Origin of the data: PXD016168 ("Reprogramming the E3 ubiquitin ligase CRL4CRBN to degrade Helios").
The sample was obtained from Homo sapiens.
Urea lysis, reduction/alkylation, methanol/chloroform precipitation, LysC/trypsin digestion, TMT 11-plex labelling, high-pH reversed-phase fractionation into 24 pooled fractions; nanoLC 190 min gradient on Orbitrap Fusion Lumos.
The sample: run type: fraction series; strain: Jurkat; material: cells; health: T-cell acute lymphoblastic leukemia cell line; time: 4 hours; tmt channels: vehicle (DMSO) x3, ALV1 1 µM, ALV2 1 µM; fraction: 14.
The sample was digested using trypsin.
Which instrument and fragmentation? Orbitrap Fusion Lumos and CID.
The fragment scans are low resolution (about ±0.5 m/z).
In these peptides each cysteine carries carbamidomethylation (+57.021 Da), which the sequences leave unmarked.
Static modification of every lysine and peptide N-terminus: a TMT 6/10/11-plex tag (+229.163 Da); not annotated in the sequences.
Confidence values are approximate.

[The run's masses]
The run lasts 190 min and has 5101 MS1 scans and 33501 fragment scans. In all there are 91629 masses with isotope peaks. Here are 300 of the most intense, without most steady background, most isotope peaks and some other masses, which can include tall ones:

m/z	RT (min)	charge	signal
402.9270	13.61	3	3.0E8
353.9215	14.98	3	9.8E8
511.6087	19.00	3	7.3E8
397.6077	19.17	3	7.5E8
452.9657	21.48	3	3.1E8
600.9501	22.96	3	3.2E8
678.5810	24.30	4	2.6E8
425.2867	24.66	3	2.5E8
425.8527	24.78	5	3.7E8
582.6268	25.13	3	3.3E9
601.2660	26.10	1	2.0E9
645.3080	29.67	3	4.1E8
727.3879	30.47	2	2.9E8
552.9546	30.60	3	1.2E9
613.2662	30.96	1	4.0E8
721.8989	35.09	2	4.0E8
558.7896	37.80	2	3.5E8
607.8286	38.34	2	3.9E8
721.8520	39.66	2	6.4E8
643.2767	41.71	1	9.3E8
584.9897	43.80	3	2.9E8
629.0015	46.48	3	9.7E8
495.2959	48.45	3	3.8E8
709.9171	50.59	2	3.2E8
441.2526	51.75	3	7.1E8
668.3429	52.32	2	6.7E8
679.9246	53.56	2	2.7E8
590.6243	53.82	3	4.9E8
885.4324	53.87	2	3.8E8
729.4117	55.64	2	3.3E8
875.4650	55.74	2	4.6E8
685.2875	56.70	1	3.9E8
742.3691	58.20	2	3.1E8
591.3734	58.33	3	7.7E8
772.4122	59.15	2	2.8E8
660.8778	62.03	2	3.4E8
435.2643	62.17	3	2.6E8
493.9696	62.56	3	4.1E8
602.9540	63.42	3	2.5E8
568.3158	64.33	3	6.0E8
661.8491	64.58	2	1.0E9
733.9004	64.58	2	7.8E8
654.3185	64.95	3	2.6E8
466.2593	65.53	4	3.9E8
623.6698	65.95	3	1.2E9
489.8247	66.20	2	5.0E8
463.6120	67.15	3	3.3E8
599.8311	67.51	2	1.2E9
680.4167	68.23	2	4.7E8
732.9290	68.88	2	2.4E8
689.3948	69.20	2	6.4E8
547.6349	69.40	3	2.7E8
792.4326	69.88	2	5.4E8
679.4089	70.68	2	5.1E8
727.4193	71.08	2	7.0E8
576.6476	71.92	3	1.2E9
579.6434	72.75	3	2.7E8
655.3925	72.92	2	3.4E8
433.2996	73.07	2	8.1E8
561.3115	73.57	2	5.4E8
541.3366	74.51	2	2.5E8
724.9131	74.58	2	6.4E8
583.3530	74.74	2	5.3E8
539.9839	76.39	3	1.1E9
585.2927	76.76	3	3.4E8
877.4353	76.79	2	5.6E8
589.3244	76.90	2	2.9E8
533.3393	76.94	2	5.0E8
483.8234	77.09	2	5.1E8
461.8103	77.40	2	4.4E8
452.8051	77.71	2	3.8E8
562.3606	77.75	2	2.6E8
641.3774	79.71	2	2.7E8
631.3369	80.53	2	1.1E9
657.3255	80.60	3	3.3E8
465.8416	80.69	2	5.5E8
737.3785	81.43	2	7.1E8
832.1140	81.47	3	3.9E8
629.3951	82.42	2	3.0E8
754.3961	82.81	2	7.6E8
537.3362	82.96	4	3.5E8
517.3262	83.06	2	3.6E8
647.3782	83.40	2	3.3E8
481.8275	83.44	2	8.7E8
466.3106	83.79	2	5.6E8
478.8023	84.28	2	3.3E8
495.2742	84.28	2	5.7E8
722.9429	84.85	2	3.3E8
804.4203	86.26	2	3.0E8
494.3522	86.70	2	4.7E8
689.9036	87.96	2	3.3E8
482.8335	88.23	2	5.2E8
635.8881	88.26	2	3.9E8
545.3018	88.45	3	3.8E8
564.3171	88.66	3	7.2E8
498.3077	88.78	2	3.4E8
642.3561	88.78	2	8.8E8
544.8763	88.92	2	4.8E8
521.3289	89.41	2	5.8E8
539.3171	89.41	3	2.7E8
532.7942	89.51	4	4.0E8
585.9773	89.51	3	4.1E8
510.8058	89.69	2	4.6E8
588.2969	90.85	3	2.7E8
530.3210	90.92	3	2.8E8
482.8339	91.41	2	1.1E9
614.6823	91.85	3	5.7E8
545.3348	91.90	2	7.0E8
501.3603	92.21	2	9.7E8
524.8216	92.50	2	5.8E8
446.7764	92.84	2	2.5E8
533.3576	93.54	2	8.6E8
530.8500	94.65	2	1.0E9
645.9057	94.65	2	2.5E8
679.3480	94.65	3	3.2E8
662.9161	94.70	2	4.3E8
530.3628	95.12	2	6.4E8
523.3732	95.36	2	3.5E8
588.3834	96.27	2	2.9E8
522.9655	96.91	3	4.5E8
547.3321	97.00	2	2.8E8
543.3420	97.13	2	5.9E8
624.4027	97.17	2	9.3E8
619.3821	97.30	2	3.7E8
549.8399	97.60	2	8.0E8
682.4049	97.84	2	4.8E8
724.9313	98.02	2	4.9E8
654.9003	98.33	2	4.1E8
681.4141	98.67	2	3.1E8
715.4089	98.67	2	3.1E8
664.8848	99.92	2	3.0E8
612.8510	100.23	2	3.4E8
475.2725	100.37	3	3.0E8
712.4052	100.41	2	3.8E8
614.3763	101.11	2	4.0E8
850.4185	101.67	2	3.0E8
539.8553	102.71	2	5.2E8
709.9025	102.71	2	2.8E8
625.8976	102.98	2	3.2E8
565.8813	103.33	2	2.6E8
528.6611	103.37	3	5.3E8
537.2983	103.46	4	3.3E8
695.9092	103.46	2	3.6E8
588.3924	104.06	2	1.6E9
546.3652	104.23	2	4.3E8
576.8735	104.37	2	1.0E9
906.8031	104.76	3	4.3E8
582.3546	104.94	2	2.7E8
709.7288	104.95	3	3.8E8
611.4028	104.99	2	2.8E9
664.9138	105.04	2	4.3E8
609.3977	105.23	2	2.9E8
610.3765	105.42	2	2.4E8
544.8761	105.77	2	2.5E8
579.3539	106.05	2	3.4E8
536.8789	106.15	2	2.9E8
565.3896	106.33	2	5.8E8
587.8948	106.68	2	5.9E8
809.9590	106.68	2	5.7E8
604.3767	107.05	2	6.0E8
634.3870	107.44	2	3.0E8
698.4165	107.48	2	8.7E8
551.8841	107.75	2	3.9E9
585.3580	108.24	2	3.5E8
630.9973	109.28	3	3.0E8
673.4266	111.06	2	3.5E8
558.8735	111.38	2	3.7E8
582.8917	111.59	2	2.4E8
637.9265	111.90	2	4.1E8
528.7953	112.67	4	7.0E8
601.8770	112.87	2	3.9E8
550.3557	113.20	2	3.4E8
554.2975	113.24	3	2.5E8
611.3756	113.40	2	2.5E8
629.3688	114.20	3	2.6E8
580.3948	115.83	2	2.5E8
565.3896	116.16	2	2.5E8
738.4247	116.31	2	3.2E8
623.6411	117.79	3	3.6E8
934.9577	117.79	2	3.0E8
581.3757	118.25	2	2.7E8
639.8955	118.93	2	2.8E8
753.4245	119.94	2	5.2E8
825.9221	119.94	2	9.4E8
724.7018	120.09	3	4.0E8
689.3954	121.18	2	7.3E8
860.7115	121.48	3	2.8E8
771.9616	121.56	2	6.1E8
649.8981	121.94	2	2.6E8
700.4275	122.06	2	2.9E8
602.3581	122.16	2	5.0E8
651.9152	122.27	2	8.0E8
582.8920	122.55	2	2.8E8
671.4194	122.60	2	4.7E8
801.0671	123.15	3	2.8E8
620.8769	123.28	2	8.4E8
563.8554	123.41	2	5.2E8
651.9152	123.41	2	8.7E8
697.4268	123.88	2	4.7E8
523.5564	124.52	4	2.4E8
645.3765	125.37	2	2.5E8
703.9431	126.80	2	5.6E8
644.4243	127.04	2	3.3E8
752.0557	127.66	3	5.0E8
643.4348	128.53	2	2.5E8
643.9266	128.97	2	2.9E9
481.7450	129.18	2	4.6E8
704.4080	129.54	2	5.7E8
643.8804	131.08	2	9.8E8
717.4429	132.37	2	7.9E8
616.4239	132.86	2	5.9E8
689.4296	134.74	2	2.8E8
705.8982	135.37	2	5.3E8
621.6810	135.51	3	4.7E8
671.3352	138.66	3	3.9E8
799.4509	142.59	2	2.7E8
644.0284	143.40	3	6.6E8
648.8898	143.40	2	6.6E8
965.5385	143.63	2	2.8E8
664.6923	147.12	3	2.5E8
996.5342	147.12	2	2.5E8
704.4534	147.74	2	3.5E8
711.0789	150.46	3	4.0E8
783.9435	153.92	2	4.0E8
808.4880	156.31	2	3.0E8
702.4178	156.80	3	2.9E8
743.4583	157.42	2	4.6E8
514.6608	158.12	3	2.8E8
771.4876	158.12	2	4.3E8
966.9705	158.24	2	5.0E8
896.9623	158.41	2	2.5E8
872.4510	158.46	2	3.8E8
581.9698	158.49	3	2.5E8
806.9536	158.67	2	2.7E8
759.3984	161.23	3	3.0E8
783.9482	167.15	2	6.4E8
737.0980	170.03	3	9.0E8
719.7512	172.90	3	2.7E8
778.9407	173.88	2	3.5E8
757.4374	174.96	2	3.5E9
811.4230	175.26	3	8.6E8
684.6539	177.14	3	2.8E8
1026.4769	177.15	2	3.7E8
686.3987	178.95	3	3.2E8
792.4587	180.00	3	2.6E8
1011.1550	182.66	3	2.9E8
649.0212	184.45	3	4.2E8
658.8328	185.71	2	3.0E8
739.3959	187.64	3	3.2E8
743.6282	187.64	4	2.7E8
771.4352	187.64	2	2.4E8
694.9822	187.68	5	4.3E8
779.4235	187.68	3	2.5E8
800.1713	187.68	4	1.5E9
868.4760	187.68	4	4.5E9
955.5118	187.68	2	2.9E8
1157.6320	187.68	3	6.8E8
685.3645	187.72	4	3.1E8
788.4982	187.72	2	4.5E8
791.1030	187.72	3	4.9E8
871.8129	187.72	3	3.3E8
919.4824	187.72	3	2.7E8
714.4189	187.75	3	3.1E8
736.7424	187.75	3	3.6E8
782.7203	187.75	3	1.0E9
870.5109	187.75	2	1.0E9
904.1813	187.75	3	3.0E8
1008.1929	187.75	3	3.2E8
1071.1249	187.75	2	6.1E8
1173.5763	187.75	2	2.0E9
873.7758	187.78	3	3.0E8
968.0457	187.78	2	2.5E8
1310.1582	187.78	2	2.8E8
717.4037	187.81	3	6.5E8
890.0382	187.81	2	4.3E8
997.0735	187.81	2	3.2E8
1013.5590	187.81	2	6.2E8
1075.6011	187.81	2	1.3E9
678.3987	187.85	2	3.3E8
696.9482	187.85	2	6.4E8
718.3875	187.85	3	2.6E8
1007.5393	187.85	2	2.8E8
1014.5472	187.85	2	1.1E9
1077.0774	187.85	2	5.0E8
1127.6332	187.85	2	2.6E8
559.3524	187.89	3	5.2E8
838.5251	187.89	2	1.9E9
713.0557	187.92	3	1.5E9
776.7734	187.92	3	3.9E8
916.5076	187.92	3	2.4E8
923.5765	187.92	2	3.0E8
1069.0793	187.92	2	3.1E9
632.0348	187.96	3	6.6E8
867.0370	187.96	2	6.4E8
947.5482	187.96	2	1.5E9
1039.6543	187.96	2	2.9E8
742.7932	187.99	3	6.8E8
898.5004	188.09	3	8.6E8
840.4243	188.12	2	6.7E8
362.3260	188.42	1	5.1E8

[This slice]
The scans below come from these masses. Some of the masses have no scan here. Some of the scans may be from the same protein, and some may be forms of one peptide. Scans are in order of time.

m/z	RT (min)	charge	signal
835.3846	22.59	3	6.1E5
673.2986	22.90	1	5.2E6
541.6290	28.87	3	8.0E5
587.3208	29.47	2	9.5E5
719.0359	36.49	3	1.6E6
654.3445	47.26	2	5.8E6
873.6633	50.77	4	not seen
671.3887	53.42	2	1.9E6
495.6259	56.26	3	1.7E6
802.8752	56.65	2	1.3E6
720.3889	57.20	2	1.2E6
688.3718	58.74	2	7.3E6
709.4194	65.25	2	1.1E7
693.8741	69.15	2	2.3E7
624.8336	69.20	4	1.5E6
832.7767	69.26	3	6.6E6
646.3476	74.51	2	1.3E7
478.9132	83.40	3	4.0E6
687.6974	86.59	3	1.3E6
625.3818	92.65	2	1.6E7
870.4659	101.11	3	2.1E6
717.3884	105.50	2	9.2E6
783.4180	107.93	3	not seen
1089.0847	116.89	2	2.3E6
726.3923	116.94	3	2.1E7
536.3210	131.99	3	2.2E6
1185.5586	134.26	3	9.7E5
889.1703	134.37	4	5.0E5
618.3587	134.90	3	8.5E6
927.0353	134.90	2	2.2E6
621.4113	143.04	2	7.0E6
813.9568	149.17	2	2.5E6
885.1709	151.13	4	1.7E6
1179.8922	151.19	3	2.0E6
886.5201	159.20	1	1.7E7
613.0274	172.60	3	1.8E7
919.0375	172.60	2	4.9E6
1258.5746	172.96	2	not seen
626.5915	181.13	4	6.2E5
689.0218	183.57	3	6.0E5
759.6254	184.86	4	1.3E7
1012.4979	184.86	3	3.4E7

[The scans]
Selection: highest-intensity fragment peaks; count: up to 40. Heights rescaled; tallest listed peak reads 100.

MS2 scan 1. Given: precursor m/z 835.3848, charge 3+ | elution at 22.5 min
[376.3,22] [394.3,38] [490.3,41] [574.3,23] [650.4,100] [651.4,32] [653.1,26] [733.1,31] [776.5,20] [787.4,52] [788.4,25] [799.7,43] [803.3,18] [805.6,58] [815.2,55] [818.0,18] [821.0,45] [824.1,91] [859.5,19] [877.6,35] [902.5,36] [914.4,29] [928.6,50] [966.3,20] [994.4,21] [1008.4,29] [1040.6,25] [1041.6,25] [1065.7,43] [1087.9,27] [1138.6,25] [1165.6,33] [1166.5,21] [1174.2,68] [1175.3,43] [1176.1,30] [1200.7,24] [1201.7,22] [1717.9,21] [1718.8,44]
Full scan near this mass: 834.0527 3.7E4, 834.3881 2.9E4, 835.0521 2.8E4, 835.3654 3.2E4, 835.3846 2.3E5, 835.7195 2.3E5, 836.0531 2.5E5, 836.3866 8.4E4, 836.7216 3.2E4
Peak identities:
376.3: y1
490.3: y2
650.4: y3
787.4: y4
394.3: y4++
902.5: y5
653.1: y8++
733.1: y9++
966.3: y13++
1087.9: y16++
574.3: b4
776.5: b6
877.6: b7
1040.6: b8
1200.7: b9
1717.9: b13
1008.4: b15++
859.5: b7-H2O or b13++
651.4: y3 isotope
788.4: y4 isotope
1201.7: b9 isotope
Top candidate: TGSVTTTYCCNQDHCNK (high, 99%)

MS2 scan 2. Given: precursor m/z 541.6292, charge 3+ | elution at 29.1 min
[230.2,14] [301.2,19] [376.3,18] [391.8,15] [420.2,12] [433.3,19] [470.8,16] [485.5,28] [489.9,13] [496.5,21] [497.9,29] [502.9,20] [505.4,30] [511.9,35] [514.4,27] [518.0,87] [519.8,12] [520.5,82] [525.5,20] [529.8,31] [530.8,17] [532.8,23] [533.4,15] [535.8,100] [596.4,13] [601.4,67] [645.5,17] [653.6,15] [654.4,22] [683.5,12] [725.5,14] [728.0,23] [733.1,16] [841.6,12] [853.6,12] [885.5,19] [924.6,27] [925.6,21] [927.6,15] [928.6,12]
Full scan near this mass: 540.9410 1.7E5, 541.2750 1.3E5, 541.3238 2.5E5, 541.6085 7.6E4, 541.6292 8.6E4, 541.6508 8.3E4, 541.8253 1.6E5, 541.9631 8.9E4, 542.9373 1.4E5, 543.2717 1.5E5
Peak identities:
376.3: y1
433.3: y2
596.4: y3
683.5: y4
841.6: y6
489.9: y7++
645.5: b4
391.8: b5++
420.2: b6++
470.8: b7++
514.4: b8++
505.4: b8-H2O++
301.2: a1
535.8: parent-H2O+++
Top candidate: VCGVHGTSYGK (high, 99%)

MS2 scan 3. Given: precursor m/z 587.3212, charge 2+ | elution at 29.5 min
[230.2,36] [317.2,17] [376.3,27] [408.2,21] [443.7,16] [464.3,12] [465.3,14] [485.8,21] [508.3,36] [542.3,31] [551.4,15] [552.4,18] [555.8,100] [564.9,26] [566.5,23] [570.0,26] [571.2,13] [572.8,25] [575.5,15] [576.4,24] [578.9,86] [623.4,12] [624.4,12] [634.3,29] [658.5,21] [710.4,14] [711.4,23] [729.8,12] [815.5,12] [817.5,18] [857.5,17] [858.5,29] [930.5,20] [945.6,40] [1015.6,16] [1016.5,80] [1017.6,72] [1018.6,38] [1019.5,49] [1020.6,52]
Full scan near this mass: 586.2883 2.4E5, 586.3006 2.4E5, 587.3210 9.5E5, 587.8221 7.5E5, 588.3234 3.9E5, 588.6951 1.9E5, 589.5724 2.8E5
Peak identities: none made
Top candidate: unidentified

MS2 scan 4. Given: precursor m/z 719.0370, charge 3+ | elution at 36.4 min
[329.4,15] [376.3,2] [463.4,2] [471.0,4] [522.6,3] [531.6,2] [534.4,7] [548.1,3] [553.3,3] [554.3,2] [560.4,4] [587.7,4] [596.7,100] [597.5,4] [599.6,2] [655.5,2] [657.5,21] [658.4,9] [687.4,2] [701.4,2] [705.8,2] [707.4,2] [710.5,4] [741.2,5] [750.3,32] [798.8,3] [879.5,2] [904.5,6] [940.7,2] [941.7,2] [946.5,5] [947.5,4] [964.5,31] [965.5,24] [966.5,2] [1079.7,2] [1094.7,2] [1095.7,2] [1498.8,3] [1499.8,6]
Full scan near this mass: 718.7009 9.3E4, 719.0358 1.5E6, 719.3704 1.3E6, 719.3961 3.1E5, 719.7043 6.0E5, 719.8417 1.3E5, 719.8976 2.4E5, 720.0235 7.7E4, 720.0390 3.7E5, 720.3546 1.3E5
Peak identities:
376.3: y1
463.4: y2
560.4: y3
657.5: y4
329.4: y4++
940.7: y7
471.0: y7++
1094.7: y9
548.1: y9++
596.7: y10++
964.5: b8
531.6: b9++
1498.8: b14
750.3: b14++
710.5: y5-H2O
946.5: b8-H2O
658.4: y4 isotope
965.5: b8 isotope
Top candidate: DSATSEGSPPGPDAPPSK (fairly high, 90%)

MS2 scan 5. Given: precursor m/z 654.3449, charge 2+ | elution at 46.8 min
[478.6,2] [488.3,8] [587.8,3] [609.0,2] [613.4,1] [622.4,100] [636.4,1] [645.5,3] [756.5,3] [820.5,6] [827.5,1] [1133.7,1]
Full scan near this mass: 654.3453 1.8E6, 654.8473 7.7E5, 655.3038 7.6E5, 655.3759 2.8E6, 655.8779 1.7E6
Peak identities:
488.3: y4
820.5: b6
1133.7: b9
645.5: parent-H2O++
Top candidate: M[Oxidation]GLSADALER (low, 60%)

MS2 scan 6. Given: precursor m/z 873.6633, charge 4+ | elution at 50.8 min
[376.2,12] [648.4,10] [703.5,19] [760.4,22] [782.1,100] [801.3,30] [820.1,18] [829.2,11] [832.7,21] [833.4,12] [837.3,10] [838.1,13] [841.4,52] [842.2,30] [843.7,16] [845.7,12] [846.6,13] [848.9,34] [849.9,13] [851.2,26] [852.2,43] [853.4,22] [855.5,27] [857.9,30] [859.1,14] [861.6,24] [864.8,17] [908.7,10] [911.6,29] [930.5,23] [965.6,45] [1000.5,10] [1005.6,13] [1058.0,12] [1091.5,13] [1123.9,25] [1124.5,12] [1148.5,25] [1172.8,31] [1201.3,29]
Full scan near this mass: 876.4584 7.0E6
Peak identities:
908.7: y17++
965.6: y19++
1123.9: y22++
1172.8: y23++
1201.3: y24++
801.3: y24+++
1000.5: y30+++
1091.5: b8
1148.5: b9
855.5: b6-H2O
782.1: y23+++ or b13++
Top candidate: M[Dioxidation]TPQGPSMGPPGYGGNPSVRPGLAQSGM[Oxidation]DQSR (very low, 30%); MTPQGPSM[Dioxidation]GPPGYGGNPSVRPGLAQSGM[Oxidation]DQSR (very low, 5%)
Too few site-determining ions to place the modification firmly.

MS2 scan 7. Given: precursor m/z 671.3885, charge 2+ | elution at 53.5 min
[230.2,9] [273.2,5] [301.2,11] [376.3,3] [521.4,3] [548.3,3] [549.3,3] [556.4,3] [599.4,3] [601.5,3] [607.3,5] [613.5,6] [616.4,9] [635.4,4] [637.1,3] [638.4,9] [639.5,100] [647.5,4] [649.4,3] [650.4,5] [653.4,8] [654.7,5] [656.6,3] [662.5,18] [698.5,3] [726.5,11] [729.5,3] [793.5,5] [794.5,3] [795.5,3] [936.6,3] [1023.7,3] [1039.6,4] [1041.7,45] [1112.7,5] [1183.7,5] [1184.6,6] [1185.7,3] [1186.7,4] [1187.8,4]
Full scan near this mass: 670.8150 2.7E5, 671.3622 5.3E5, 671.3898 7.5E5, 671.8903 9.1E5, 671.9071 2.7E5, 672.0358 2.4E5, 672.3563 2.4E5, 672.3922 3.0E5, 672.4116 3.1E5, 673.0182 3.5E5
Peak identities:
616.4: y6
729.5: y7
1041.7: y10
521.4: y10++
613.5: b4
726.5: b5
936.6: b7
599.4: y6-NH3
273.2: a1
698.5: a5
301.2: b1 or y3-H2O
662.5: parent-H2O++
Top candidate: APSQLPLSGSR (high, 99%)

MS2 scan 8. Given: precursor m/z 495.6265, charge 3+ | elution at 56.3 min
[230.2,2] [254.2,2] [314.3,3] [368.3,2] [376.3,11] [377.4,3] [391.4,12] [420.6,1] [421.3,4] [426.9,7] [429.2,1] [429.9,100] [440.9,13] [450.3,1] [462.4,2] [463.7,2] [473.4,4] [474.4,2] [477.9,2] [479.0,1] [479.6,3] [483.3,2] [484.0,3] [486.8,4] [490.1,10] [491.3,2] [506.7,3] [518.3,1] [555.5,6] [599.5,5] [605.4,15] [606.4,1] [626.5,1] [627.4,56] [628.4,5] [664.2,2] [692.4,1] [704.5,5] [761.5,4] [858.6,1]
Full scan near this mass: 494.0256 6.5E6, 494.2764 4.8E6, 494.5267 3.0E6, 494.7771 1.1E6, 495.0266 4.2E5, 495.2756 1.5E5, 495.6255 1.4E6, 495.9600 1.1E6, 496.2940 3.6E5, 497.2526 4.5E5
Peak identities:
376.3: y1
605.4: y3
704.5: y4
761.5: y5
858.6: y6
429.9: y6++
627.4: b3
314.3: b3++
391.4: b5++
440.9: b6++
599.5: a3
606.4: y3 isotope
628.4: b3 isotope
Top candidate: FIHPGVNDK (high, 99%)

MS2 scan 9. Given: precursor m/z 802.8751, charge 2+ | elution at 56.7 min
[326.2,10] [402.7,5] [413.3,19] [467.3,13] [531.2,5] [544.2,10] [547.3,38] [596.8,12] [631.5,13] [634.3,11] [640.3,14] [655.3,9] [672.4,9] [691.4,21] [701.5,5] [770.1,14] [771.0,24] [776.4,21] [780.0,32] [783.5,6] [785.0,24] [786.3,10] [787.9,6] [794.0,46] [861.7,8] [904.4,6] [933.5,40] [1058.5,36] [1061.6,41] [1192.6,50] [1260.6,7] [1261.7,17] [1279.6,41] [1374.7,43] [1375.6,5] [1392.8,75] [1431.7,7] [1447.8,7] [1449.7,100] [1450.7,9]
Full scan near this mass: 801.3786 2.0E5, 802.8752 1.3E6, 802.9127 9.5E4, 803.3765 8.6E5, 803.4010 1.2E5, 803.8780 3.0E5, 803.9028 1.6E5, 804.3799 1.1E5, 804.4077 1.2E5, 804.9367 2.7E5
Peak identities:
326.2: y3
413.3: y4
544.2: y5
672.4: y6
1058.5: y10
1260.6: y12
547.3: b3
634.3: b4
691.4: b5
933.5: b7
1061.6: b8
1192.6: b9
1279.6: b10
1392.8: b11
1449.7: b12
655.3: y6-NH3
783.5: y7-H2O
786.3: b6-H2O
1261.7: b10-H2O
1374.7: b11-H2O
1431.7: b12-H2O
776.4: a6
794.0: parent-H2O++
1450.7: b12 isotope
Top candidate: DSDSGLEQMSIGH (high, 99%)

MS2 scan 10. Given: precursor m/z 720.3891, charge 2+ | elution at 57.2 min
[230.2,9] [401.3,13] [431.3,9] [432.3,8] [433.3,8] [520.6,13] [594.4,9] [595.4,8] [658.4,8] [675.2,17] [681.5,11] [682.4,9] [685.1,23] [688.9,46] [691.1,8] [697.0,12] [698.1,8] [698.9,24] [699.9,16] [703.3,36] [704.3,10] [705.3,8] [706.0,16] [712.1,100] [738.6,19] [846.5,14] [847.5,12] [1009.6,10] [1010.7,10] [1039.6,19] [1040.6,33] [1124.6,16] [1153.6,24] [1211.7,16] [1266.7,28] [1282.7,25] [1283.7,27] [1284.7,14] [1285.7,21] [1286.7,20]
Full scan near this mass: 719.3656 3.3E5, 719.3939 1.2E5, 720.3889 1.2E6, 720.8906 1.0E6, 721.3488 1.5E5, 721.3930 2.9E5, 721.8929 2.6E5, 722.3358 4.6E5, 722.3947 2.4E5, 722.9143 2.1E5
Peak identities:
401.3: y3
658.4: y5
846.5: y7
1009.6: y8
431.3: b2
594.4: b3
681.5: b4
1039.6: b7
1124.6: a8
Top candidate: SNYSTQELLR (high, 99%)

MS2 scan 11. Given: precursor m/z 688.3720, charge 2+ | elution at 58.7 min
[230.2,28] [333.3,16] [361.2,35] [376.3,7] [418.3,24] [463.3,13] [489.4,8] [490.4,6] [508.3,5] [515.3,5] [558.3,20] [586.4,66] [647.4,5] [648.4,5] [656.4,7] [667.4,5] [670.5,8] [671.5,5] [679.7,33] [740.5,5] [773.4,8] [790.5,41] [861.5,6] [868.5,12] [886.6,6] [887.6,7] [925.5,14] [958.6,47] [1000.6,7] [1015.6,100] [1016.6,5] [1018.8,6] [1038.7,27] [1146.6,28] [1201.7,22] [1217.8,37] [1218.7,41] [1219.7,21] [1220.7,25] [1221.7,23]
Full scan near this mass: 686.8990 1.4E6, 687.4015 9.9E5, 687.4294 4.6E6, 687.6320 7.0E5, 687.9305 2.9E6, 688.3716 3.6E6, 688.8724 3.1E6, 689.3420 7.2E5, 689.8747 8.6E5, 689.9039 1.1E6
Peak identities:
508.3: y4
790.5: y7
861.5: y8
958.6: y9
1015.6: y10
361.2: b1
418.3: b2
515.3: b3
586.4: b4
740.5: b6
868.5: b7
925.5: b8
1038.7: b9
1201.7: b10
773.4: y7-NH3
333.3: a1
558.3: a4
679.7: parent-H2O++
1016.6: y10 isotope
Top candidate: MGPAPGQGLYR (high, 99%)

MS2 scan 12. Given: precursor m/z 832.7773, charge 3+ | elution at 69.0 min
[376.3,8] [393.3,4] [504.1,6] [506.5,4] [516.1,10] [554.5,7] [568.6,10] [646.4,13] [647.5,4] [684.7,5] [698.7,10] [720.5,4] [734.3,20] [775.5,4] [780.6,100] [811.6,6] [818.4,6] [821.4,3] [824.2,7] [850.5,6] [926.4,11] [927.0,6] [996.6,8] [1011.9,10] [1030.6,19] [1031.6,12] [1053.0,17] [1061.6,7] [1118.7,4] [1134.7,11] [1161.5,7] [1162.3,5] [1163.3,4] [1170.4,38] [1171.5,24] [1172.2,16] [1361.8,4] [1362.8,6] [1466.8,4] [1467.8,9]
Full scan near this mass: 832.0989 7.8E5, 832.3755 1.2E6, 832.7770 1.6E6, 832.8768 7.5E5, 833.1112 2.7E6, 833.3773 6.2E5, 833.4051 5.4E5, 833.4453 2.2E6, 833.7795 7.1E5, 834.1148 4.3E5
Peak identities:
376.3: y1
646.4: y4
775.5: y5
1030.6: y8
516.1: y8++
1361.8: y11
824.2: y13++
1053.0: y17++
393.3: b1
506.5: b2
850.5: b5
504.1: b6++
568.6: b7++
698.7: b9++
1466.8: b10
734.3: b10++
926.4: b14++
1011.9: b16++
1118.7: b7-NH3
647.5: y4 isotope
1031.6: y8 isotope
Top candidate: YLTNEREPYAPGTEGNVK (high, 99%)

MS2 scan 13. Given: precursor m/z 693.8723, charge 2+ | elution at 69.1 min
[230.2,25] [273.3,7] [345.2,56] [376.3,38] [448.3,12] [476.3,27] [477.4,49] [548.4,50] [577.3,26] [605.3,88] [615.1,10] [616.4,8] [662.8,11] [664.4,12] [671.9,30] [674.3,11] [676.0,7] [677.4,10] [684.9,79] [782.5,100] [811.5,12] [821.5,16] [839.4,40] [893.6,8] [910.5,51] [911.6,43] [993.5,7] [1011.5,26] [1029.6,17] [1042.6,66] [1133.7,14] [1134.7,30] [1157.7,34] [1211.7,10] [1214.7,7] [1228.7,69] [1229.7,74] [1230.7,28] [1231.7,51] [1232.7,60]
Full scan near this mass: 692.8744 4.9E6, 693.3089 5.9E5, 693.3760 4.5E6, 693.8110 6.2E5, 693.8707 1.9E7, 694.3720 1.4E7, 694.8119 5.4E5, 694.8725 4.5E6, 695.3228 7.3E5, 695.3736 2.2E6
Peak identities:
376.3: y1
477.4: y2
548.4: y3
782.5: y5
911.6: y6
1042.6: y7
345.2: b1
476.3: b2
605.3: b3
839.4: b5
910.5: b6
1011.5: b7
677.4: y4-H2O
893.6: y6-H2O
674.3: b4-H2O
821.5: b5-H2O
993.5: b7-H2O
448.3: a2
577.3: a3
664.4: a4
811.5: a5
684.9: parent-H2O++
Top candidate: DMESFATK (high, 99%)

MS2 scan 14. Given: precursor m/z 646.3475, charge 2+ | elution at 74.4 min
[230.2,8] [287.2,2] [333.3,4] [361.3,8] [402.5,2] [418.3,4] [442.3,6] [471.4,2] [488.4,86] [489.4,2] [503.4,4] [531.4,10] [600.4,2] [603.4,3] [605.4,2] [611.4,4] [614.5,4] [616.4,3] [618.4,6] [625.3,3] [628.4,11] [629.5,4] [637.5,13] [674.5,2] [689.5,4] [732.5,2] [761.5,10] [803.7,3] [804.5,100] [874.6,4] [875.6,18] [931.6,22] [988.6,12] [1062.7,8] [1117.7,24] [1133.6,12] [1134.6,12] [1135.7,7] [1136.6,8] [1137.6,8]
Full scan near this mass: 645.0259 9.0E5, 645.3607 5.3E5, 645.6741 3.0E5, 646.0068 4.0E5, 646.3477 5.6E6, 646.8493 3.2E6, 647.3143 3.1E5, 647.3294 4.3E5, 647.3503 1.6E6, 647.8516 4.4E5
Peak identities:
488.4: y4
603.4: y5
674.5: y6
761.5: y7
874.6: y8
931.6: y9
361.3: b1
418.3: b2
531.4: b3
618.4: b4
689.5: b5
804.5: b6
875.6: b7
988.6: b8
1117.7: b9
287.2: y2-NH3
471.4: y4-NH3
600.4: b4-H2O
333.3: a1
503.4: a3
637.5: parent-H2O++
489.4: y4 isotope
Top candidate: MGLSADALER (high, 99%)

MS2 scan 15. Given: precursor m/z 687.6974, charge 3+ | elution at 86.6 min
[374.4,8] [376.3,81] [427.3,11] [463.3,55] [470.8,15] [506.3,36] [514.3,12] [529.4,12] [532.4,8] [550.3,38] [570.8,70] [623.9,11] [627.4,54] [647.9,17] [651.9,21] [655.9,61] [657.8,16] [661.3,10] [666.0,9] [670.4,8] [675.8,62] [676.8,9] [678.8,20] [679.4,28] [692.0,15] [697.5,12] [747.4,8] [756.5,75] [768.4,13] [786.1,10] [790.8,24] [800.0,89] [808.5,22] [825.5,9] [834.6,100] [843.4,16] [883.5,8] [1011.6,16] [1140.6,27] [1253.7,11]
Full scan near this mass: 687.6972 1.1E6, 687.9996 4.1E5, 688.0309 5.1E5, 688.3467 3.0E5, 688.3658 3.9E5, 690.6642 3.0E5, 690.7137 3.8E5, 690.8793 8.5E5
Peak identities:
376.3: y1
463.3: y2
550.3: y3
679.4: y4
808.5: y5
529.4: b3
697.5: b5
768.4: b6
883.5: b7
470.8: b8++
1011.6: b9
506.3: b9++
1140.6: b10
570.8: b10++
1253.7: b11
627.4: b11++
692.0: b12++
756.5: b13++
800.0: b14++
843.4: b15++
532.4: y3-H2O
747.4: b13-H2O++
834.6: b15-H2O++
Top candidate: ADLPAADGAELEESSK (high, 99%)

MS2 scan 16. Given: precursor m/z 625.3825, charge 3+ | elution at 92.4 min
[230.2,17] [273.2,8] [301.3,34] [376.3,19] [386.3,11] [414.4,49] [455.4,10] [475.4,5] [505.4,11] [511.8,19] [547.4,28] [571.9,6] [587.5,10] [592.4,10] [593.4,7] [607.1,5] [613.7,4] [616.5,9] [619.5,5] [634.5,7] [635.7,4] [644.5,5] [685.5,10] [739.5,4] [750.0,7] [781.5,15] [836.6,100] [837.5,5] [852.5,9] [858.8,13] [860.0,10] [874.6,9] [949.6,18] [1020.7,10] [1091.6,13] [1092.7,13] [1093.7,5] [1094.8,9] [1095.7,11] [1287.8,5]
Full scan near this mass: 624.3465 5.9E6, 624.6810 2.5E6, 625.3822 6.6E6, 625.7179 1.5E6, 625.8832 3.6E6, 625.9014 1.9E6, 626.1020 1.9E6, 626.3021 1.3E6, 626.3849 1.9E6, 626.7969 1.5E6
Peak identities:
376.3: y1
505.4: y2
634.5: y3
781.5: y4
852.5: y5
1287.8: y10
644.5: y10++
587.5: b1
455.4: b5++
511.8: b6++
547.4: b7++
685.5: b9++
750.0: b10++
616.5: y3-H2O
619.5: parent-H2O+++
Top candidate: KPGPALAFEEK (high, 99%)

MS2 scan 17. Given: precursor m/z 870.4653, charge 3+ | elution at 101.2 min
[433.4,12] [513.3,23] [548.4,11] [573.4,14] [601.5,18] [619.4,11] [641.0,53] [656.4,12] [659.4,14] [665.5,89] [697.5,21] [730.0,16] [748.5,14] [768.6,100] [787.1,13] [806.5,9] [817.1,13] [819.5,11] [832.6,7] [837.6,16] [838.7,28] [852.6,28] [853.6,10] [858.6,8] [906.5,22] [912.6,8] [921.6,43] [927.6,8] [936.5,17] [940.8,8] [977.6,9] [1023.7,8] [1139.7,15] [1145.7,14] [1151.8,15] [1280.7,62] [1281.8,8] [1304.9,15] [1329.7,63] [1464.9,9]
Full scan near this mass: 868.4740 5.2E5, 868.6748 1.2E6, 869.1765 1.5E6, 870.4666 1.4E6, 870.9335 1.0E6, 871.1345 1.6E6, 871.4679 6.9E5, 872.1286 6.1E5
Peak identities:
433.4: y2
548.4: y3
619.4: y4
748.5: y5
819.5: y6
906.5: y7
977.6: y8
1145.7: y10
573.4: y10++
1329.7: y12
665.5: y12++
730.0: y13++
921.6: y17++
513.3: b3
697.5: b5
768.6: b6
936.5: b8
1023.7: b9
1151.8: b10
1280.7: b11
641.0: b11++
1464.9: b13
817.1: b15++
852.6: b16++
601.5: y4-H2O
656.4: y12-H2O++
912.6: y17-H2O++
837.6: y15++ or a7
1281.8: b11 isotope
Top candidate: VPSALAPASQEPSPAASAEADGK (high, 99%)

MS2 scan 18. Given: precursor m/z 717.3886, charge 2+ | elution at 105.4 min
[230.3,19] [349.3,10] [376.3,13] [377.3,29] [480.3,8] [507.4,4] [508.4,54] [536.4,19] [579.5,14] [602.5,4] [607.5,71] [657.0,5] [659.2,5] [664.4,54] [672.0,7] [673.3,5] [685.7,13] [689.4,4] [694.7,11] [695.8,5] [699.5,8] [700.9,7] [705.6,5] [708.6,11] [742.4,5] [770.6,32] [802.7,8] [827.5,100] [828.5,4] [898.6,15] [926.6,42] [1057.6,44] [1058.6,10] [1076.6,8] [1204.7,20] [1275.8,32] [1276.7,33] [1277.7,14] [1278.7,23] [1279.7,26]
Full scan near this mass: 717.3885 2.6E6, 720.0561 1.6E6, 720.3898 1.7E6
Peak identities:
376.3: y1
536.4: y2
664.4: y4
827.5: y5
926.6: y6
1057.6: y7
377.3: b1
508.4: b2
770.6: b4
898.6: b6
349.3: a1
480.3: a2
579.5: a3
742.4: a4
607.5: y3 or b3
708.6: parent-H2O++
828.5: y5 isotope
Top candidate: FMVYGACK (high, 99%)

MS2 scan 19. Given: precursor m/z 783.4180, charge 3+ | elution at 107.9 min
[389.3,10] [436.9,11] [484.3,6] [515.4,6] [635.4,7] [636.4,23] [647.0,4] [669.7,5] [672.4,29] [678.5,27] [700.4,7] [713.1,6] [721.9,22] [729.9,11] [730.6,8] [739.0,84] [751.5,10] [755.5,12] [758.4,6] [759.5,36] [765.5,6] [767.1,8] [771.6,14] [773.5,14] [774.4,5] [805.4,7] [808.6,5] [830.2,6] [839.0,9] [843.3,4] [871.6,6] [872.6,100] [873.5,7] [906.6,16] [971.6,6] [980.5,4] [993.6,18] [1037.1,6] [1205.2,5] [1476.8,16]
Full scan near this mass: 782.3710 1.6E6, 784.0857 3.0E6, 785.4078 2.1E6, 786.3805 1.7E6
Peak identities:
389.3: y3
672.4: y6
759.5: y7
906.6: y8
993.6: y9
647.0: y12++
1476.8: y14
739.0: y14++
515.4: b3
773.5: b6
872.6: b7
436.9: b7++
678.5: b12++
721.9: b13++
839.0: b15++
980.5: b18++
1037.1: b19++
729.9: y14-H2O++
755.5: b6-H2O
713.1: b13-H2O++
971.6: b18-H2O++
774.4: b6 isotope
873.5: b7 isotope
Top candidate: TAIGSNVPSGNQSFSPSVITR (fairly high, 90%)

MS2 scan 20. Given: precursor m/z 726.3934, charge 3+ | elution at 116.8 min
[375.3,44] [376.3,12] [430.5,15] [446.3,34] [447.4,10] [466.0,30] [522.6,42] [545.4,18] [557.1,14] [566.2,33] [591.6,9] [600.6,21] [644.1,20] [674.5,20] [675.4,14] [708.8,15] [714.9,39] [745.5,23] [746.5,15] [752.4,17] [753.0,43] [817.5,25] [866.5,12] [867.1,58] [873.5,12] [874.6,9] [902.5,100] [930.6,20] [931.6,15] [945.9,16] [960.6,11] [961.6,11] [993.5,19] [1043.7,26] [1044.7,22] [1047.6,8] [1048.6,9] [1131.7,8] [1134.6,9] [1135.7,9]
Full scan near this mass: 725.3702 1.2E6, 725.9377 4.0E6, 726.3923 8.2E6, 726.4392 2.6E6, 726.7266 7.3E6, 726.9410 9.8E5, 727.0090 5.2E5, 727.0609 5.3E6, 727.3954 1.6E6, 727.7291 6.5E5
Peak identities:
375.3: y3
446.3: y4
545.4: y5
674.5: y6
745.5: y7
873.5: y8
960.6: y9
1047.6: y10
1134.6: y11
430.5: b6++
930.6: b7
466.0: b7++
1043.7: b8
566.2: b9++
752.4: b13++
866.5: b15++
557.1: b9-H2O++
644.1: b11-H2O++
376.3: y3 isotope
447.4: y4 isotope
931.6: b7 isotope
1044.7: b8 isotope
Top candidate: LQTSEAALSSSQAEVASLR (high, 99%)

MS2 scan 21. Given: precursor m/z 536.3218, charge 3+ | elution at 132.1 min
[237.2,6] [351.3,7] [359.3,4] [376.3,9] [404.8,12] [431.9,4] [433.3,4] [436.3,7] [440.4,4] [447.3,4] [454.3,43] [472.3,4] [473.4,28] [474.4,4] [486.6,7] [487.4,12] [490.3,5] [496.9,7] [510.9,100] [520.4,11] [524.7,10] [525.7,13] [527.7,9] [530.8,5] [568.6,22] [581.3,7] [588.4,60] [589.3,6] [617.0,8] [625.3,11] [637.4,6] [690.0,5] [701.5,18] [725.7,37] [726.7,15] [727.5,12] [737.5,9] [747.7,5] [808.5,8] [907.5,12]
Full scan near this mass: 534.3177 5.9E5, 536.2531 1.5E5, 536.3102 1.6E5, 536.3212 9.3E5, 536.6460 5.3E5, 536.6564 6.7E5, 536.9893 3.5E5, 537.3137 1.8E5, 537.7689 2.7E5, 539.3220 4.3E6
Peak identities: none made
Top candidate: unknown

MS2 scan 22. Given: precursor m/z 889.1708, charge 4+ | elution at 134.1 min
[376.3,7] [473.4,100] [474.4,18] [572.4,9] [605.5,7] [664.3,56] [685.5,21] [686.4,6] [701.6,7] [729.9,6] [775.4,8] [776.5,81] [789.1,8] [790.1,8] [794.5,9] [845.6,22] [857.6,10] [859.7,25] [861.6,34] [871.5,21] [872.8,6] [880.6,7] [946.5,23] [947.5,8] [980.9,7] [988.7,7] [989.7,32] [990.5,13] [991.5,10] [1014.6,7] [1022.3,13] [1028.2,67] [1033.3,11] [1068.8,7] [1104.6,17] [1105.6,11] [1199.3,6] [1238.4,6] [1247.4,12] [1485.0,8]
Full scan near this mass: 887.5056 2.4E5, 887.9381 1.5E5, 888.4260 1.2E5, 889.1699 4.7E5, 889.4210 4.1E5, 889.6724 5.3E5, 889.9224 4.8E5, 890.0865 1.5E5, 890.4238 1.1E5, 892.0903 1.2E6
Peak identities:
376.3: y1
473.4: y2
701.6: y4
789.1: y12++
845.6: y13++
988.7: y16++
572.4: b3
685.5: b4
946.5: b7
989.7: b17++
1033.3: b18++
1068.8: b19++
1485.0: b26++
1238.4: b22-H2O++
1247.4: b22++ or y21-H2O++
474.4: y2 isotope
686.4: b4 isotope
947.5: b7 isotope
Top candidate: ENVISSSPEDSGM[Oxidation]GNDISAEDICAEDIPK (fairly high, 90%)

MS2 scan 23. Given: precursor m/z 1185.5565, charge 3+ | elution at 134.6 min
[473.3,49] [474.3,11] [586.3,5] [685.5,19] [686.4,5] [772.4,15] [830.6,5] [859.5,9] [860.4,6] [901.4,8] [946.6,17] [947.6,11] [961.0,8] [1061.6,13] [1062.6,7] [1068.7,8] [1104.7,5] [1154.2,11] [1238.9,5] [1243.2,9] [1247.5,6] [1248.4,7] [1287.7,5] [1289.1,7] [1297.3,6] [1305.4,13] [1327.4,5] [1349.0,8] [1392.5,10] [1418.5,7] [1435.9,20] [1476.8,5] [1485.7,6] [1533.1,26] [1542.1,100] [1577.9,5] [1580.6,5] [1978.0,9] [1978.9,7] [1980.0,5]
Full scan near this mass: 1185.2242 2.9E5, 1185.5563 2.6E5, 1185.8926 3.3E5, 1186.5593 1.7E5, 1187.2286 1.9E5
Relative to scan 22, this peptide measures about 0.99 Da heavier. Recurring here: that scan's b4, b7 and y2.
Peak identities:
473.3: y2
586.3: y3
830.6: y5
901.4: y6
1061.6: y7
1305.4: y22++
1349.0: y23++
1392.5: y24++
1435.9: y25++
685.5: b4
772.4: b5
859.5: b6
946.6: b7
1287.7: b10
1978.9: b17
1542.1: y27++ or b27++
474.3: y2 isotope
686.4: b4 isotope
860.4: b6 isotope
947.6: b7 isotope
1980.0: b17 isotope
Top candidate: ENVISSSPEDSGM[Oxidation]GN[Deamidated]DISAEDICAEDIPK (low, 55%); ENVISSSPEDSGM[Oxidation]GNDISAEDICAEDIPK selected as M+1 (very low, 20%)
A deamidated peptide is hard to tell from a heavier isotope of the unmodified one.

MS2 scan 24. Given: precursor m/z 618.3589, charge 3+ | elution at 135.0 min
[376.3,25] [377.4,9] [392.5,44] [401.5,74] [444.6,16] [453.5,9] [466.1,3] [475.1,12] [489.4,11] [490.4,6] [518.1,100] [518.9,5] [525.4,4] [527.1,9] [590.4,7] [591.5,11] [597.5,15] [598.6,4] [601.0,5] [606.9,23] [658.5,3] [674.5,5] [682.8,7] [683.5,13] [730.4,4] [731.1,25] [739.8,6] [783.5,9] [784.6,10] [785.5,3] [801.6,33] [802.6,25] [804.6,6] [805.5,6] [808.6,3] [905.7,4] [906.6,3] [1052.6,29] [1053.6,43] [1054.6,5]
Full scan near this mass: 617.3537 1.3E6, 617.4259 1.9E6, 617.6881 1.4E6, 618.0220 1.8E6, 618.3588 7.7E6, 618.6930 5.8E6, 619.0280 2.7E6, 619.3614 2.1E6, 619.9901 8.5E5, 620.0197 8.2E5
Peak identities:
376.3: y1
489.4: y2
590.4: y3
801.6: y5
401.5: y5++
475.1: y6++
804.6: b5
905.7: b6
453.5: b6++
1052.6: b7
527.1: b7++
682.8: b10++
783.5: y5-H2O
784.6: y5-NH3
444.6: b6-H2O++
518.1: b7-H2O++
730.4: b11-H2O++
377.4: y1 isotope
785.5: y5-NH3 isotope
Top candidate: TVINFTM[Oxidation]PNTIK (high, 99%)

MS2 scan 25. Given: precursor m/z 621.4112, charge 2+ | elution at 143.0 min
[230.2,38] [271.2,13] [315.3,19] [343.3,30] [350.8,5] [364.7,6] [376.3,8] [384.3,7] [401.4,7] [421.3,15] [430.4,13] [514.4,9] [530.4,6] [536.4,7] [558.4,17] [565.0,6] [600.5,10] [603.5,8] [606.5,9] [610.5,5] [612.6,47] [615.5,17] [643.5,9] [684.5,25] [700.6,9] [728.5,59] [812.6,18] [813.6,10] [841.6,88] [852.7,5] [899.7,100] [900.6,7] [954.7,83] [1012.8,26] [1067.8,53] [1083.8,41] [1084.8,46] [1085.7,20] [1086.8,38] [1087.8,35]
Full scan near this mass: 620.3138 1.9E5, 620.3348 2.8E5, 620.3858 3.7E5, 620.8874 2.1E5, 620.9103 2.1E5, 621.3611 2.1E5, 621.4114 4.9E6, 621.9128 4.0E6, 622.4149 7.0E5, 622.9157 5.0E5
Peak identities:
401.4: y3
514.4: y4
684.5: y6
812.6: y7
899.7: y8
343.3: b1
430.4: b2
558.4: b3
615.5: b4
728.5: b5
841.6: b6
954.7: b7
1067.8: b8
271.2: y2-NH3
384.3: y3-NH3
610.5: y5-NH3
315.3: a1
530.4: a3
700.6: a5
612.6: parent-H2O++
813.6: y7 isotope
900.6: y8 isotope
Top candidate: LSQGILIIR (high, 99%)

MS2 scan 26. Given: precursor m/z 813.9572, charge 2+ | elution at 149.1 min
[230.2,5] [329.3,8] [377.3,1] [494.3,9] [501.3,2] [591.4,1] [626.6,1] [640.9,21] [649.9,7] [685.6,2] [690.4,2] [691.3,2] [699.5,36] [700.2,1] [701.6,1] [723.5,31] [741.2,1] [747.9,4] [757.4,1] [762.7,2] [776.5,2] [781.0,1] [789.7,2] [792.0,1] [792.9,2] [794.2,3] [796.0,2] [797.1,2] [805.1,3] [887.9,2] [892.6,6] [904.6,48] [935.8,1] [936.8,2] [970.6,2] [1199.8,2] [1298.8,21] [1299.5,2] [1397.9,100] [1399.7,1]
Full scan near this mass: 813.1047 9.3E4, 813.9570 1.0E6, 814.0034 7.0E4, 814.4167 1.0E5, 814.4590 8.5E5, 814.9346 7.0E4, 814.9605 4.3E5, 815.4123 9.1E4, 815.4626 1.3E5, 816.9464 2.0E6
Peak identities:
230.2: y3
723.5: y8
776.5: b5
904.6: b6
1199.8: b9
1397.9: b11
640.9: y13-H2O++
1298.8: b10 or y13
805.1: parent-H2O++
Top candidate: VGINYQPPTVVPGG (high, 98%)

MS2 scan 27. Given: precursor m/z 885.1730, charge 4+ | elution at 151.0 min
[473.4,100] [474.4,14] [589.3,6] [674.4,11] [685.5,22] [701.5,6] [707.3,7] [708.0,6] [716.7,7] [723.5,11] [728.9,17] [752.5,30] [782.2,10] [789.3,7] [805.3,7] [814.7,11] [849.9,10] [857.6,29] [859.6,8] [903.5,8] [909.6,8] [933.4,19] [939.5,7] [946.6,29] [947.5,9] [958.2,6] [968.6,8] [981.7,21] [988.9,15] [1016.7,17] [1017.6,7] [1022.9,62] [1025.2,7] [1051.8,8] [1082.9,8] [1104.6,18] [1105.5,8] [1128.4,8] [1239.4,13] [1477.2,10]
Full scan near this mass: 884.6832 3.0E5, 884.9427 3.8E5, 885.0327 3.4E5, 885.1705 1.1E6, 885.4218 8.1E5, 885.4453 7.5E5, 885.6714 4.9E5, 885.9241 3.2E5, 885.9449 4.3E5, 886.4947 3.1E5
Compared with scan 22, the neutral mass is about 15.99 Da lighter. Shared peaks include that scan's b4, b7, y2, y4, y12++ and y16++. Shifted by that mass, divided by the ion's charge: scan 22's b17++ to 981.7, b18++ to 1025.2.
Peak identities:
473.4: y2
701.5: y4
789.3: y12++
988.9: y16++
1082.9: y18++
685.5: b4
859.6: b6
946.6: b7
782.2: b13++
981.7: b17++
1025.2: b18++
1022.9: b27+++
1051.8: b19-H2O++
1239.4: b22++ or y21-H2O++
474.4: y2 isotope
947.5: b7 isotope
Top candidate: ENVISSSPEDSGMGNDISAEDICAEDIPK (fairly high, 90%)

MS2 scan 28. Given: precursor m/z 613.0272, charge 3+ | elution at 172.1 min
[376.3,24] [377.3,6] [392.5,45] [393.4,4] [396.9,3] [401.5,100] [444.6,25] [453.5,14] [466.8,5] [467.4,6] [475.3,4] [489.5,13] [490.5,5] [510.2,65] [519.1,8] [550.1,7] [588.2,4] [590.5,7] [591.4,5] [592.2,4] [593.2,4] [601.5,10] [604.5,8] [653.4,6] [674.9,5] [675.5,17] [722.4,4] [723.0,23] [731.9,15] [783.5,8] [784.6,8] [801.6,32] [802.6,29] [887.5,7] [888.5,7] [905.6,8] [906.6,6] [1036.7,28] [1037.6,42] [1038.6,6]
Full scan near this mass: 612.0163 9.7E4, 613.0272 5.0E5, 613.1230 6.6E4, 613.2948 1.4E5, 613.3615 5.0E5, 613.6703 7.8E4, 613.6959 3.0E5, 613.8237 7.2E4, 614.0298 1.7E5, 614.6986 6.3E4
Relative to scan 24, the neutral mass is about 16.00 Da lighter. Shared peaks include that scan's b6, b6++, y1, y2, y3, y5 and y5++. Moved by the same mass, divided by the ion's charge: that scan's b7 to 1036.7, b7++ to 519.1, b10++ to 674.9, y6++ to 466.8.
Peak identities:
376.3: y1
489.5: y2
590.5: y3
801.6: y5
401.5: y5++
466.8: y6++
905.6: b6
453.5: b6++
1036.7: b7
519.1: b7++
674.9: b10++
783.5: y5-H2O
784.6: y5-NH3
444.6: b6-H2O++
510.2: b7-H2O++
377.3: y1 isotope
490.5: y2 isotope
Top candidate: TVINFTMPNTIK (fairly high, 90%)

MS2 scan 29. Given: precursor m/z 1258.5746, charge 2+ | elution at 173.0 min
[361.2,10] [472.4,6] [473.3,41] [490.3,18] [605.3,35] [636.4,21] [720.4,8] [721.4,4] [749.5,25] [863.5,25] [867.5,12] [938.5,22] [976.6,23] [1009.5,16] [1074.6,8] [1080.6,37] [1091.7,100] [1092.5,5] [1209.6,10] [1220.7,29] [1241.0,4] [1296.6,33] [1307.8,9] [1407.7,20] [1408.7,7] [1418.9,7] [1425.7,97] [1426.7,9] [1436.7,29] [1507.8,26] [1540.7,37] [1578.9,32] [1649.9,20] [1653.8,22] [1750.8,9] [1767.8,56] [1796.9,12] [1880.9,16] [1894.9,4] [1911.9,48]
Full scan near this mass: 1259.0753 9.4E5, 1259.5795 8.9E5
Peak identities:
361.2: y2
490.3: y3
605.3: y4
720.4: y5
867.5: y6
938.5: y7
1009.5: y8
1080.6: y9
1209.6: y10
1296.6: y11
1425.7: y12
1540.7: y13
1653.8: y14
1767.8: y15
1880.9: y16
473.3: b2
636.4: b3
749.5: b4
863.5: b5
976.6: b6
1091.7: b7
1220.7: b8
1307.8: b9
1436.7: b10
1507.8: b11
1578.9: b12
1649.9: b13
1796.9: b14
1911.9: b15
472.4: y3-H2O
1407.7: y12-H2O
1750.8: y15-NH3
1074.6: b7-NH3
1418.9: b10-H2O
1894.9: b15-NH3
1092.5: b7 isotope
1426.7: y12 isotope
Top candidate: QDYINLDESEAAAFDDEWR (high, 99%)

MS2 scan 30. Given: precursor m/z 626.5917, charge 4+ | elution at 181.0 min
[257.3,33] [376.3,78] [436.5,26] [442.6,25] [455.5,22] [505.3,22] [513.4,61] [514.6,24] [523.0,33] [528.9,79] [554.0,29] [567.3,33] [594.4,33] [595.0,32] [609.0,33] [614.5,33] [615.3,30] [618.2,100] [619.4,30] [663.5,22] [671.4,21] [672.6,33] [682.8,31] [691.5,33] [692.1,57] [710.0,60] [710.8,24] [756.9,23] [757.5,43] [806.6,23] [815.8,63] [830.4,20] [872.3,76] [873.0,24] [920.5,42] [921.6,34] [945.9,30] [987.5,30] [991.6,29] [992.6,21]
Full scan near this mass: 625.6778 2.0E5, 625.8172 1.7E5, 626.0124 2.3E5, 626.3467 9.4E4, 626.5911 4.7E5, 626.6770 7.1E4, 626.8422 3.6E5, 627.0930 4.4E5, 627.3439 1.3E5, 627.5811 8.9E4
Peak identities:
376.3: y1
513.4: y2
257.3: y2++
614.5: y3
594.4: y8++
442.6: y9+++
691.5: y10++
505.3: y11+++
528.9: y12+++
567.3: y13+++
619.4: b3
920.5: b6
991.6: b7
815.8: b13++
872.3: b14++
945.9: b15++
806.6: b13-H2O++
756.9: y11++ or b12-H2O++
514.6: y2 isotope
992.6: b7 isotope
Top candidate: EIFGEDAMGHTIVLFTHK (high, 99%)

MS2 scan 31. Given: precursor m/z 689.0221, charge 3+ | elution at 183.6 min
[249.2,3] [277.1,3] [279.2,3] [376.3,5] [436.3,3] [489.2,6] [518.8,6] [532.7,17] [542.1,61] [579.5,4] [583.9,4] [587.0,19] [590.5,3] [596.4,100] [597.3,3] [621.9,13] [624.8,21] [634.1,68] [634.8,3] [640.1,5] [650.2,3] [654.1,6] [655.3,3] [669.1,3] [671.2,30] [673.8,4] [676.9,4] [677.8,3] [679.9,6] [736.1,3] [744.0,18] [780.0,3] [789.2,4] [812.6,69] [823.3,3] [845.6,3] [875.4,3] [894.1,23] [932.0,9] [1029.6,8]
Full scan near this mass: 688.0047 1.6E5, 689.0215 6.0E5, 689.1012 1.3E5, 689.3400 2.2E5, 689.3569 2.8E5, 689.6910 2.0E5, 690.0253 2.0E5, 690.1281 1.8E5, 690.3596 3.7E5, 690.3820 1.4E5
Peak identities:
279.2: y2
579.5: y4
518.8: y8++
1029.6: b7
621.9: b9++
744.0: b11++
812.6: b12++
542.1: b12+++
894.1: b13++
596.4: b13+++
634.1: b14+++
Top candidate: AIQWGEDGRPFHYLF (high, 99%)

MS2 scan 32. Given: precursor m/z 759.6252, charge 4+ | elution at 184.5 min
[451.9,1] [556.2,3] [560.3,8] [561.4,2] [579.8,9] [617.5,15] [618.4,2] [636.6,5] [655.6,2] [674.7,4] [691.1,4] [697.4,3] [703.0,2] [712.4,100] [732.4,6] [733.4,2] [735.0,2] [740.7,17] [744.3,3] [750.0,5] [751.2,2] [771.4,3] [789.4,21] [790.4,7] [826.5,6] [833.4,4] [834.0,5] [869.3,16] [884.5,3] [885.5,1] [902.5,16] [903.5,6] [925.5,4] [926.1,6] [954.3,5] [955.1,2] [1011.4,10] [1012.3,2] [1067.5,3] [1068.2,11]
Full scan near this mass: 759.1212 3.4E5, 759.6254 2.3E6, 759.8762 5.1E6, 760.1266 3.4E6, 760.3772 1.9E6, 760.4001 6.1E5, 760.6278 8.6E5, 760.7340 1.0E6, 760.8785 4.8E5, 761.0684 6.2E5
Peak identities:
560.3: y4
617.5: y5
732.4: y6
789.4: y7
902.5: y8
691.1: b10++
740.7: b11++
833.4: b12++
869.3: b13++
925.5: b14++
954.3: b15++
1011.4: b16++
1067.5: b17++
712.4: b17+++
771.4: y7-H2O
884.5: y8-H2O
561.4: y4 isotope
618.4: y5 isotope
733.4: y6 isotope
790.4: y7 isotope
885.5: y8-H2O isotope
903.5: y8 isotope
Top candidate: SPHQNVCEQAVWALGNIIGDGPQCR (high, 99%)

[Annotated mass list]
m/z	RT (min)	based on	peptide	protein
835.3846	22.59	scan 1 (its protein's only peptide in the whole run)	TGSVTTTYCCNQDHCNK	TGFBR1 (rests on one peptide)
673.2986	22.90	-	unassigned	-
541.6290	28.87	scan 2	VCGVHGTSYGK	PARP12
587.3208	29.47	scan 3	unassigned	-
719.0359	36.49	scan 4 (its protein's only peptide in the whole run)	DSATSEGSPPGPDAPPSK	RGS3 (rests on one peptide)
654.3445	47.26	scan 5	M[Oxidation]GLSADALER (uncertain)	PARP12, if the peptide is right
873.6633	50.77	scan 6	M[Dioxidation]TPQGPSMGPPGYGGNPSVRPGLAQSGM[Oxidation]DQSR (only a guess)	SMARCD1, if the peptide is right
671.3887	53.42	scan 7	APSQLPLSGSR	KIFC1
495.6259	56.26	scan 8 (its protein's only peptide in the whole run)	FIHPGVNDK	ZC3H18 (rests on one peptide)
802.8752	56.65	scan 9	DSDSGLEQMSIGH	MLF2
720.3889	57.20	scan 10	SNYSTQELLR	DNM1L
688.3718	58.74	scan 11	MGPAPGQGLYR	SMARCD1
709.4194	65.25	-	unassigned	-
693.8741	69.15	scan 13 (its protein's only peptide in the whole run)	DMESFATK	ORC3 (rests on one peptide)
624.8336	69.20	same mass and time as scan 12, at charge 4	YLTNEREPYAPGTEGNVK	ZBTB11
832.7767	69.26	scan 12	YLTNEREPYAPGTEGNVK	ZBTB11
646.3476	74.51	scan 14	MGLSADALER	PARP12
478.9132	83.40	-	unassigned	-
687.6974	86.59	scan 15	ADLPAADGAELEESSK	ATXN7L2
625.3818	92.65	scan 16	KPGPALAFEEK	ATXN7L2
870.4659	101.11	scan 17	VPSALAPASQEPSPAASAEADGK	DNM1L
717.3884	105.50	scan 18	FMVYGACK	PARP12
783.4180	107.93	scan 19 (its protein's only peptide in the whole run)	TAIGSNVPSGNQSFSPSVITR	ATF7IP2 (rests on one peptide)
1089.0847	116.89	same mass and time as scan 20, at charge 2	LQTSEAALSSSQAEVASLR	KIFC1
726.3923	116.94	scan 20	LQTSEAALSSSQAEVASLR	KIFC1
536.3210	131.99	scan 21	unassigned	-
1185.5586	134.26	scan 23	ENVISSSPEDSGM[Oxidation]GN[Deamidated]DISAEDICAEDIPK (uncertain)	ZBTB11, if the peptide is right
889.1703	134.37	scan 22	ENVISSSPEDSGM[Oxidation]GNDISAEDICAEDIPK	ZBTB11
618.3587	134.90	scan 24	TVINFTM[Oxidation]PNTIK	DDX27
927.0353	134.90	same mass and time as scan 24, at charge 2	TVINFTM[Oxidation]PNTIK	DDX27
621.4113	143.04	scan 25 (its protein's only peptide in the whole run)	LSQGILIIR	YJU2B (rests on one peptide)
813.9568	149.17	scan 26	VGINYQPPTVVPGG	TUBA1A (or a close relative)
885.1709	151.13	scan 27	ENVISSSPEDSGMGNDISAEDICAEDIPK	ZBTB11
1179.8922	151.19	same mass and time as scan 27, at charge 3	ENVISSSPEDSGMGNDISAEDICAEDIPK	ZBTB11
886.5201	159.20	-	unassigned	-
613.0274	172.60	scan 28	TVINFTMPNTIK	DDX27
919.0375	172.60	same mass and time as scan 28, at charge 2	TVINFTMPNTIK	DDX27
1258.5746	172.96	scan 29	QDYINLDESEAAAFDDEWR	MLF2
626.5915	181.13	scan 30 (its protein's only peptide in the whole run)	EIFGEDAMGHTIVLFTHK	GIMAP2 (rests on one peptide)
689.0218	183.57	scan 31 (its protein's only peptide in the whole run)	AIQWGEDGRPFHYLF	MRPS9 (rests on one peptide)
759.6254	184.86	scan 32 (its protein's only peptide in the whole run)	SPHQNVCEQAVWALGNIIGDGPQCR	KPNA4 (or a close relative) (rests on one peptide)
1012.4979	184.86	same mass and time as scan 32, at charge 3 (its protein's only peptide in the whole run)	SPHQNVCEQAVWALGNIIGDGPQCR	KPNA4 (or a close relative) (rests on one peptide)

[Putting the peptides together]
- Scans 2, 14 and 18: 3 peptides of Protein mono-ADP-ribosyltransferase PARP12 (PARP12, Q9H0J9). These scans cover residues 32-41, 97-104 and 583-593 of its 701 residues. Scan 5 may belong here too.
- Scans 7 and 20: 2 peptides of Kinesin-like protein KIFC1 (KIFC1, Q9BW19). These scans cover residues 24-34 and 255-273 of its 673 residues.
- Scans 9 and 29: 2 peptides of Myeloid leukemia factor 2 (MLF2, Q15773). These scans cover residues 143-155 and 179-197 of its 248 residues.
- Scans 10 and 17: 2 peptides of Dynamin-1-like protein (DNM1L, O00429). These scans cover residues 447-456 and 536-558 of its 736 residues.
- Scans 12, 22 and 27: 2 peptides of Zinc finger and BTB domain-containing protein 11 (ZBTB11, O95625). These scans cover residues 13-30 and 444-472 of its 1053 residues. Scan 23 may belong here too.
- Scans 15 and 16: 2 peptides of Ataxin-7-like protein 2 (ATXN7L2, Q5T6C5). These scans cover residues 36-51 and 703-713 of its 722 residues.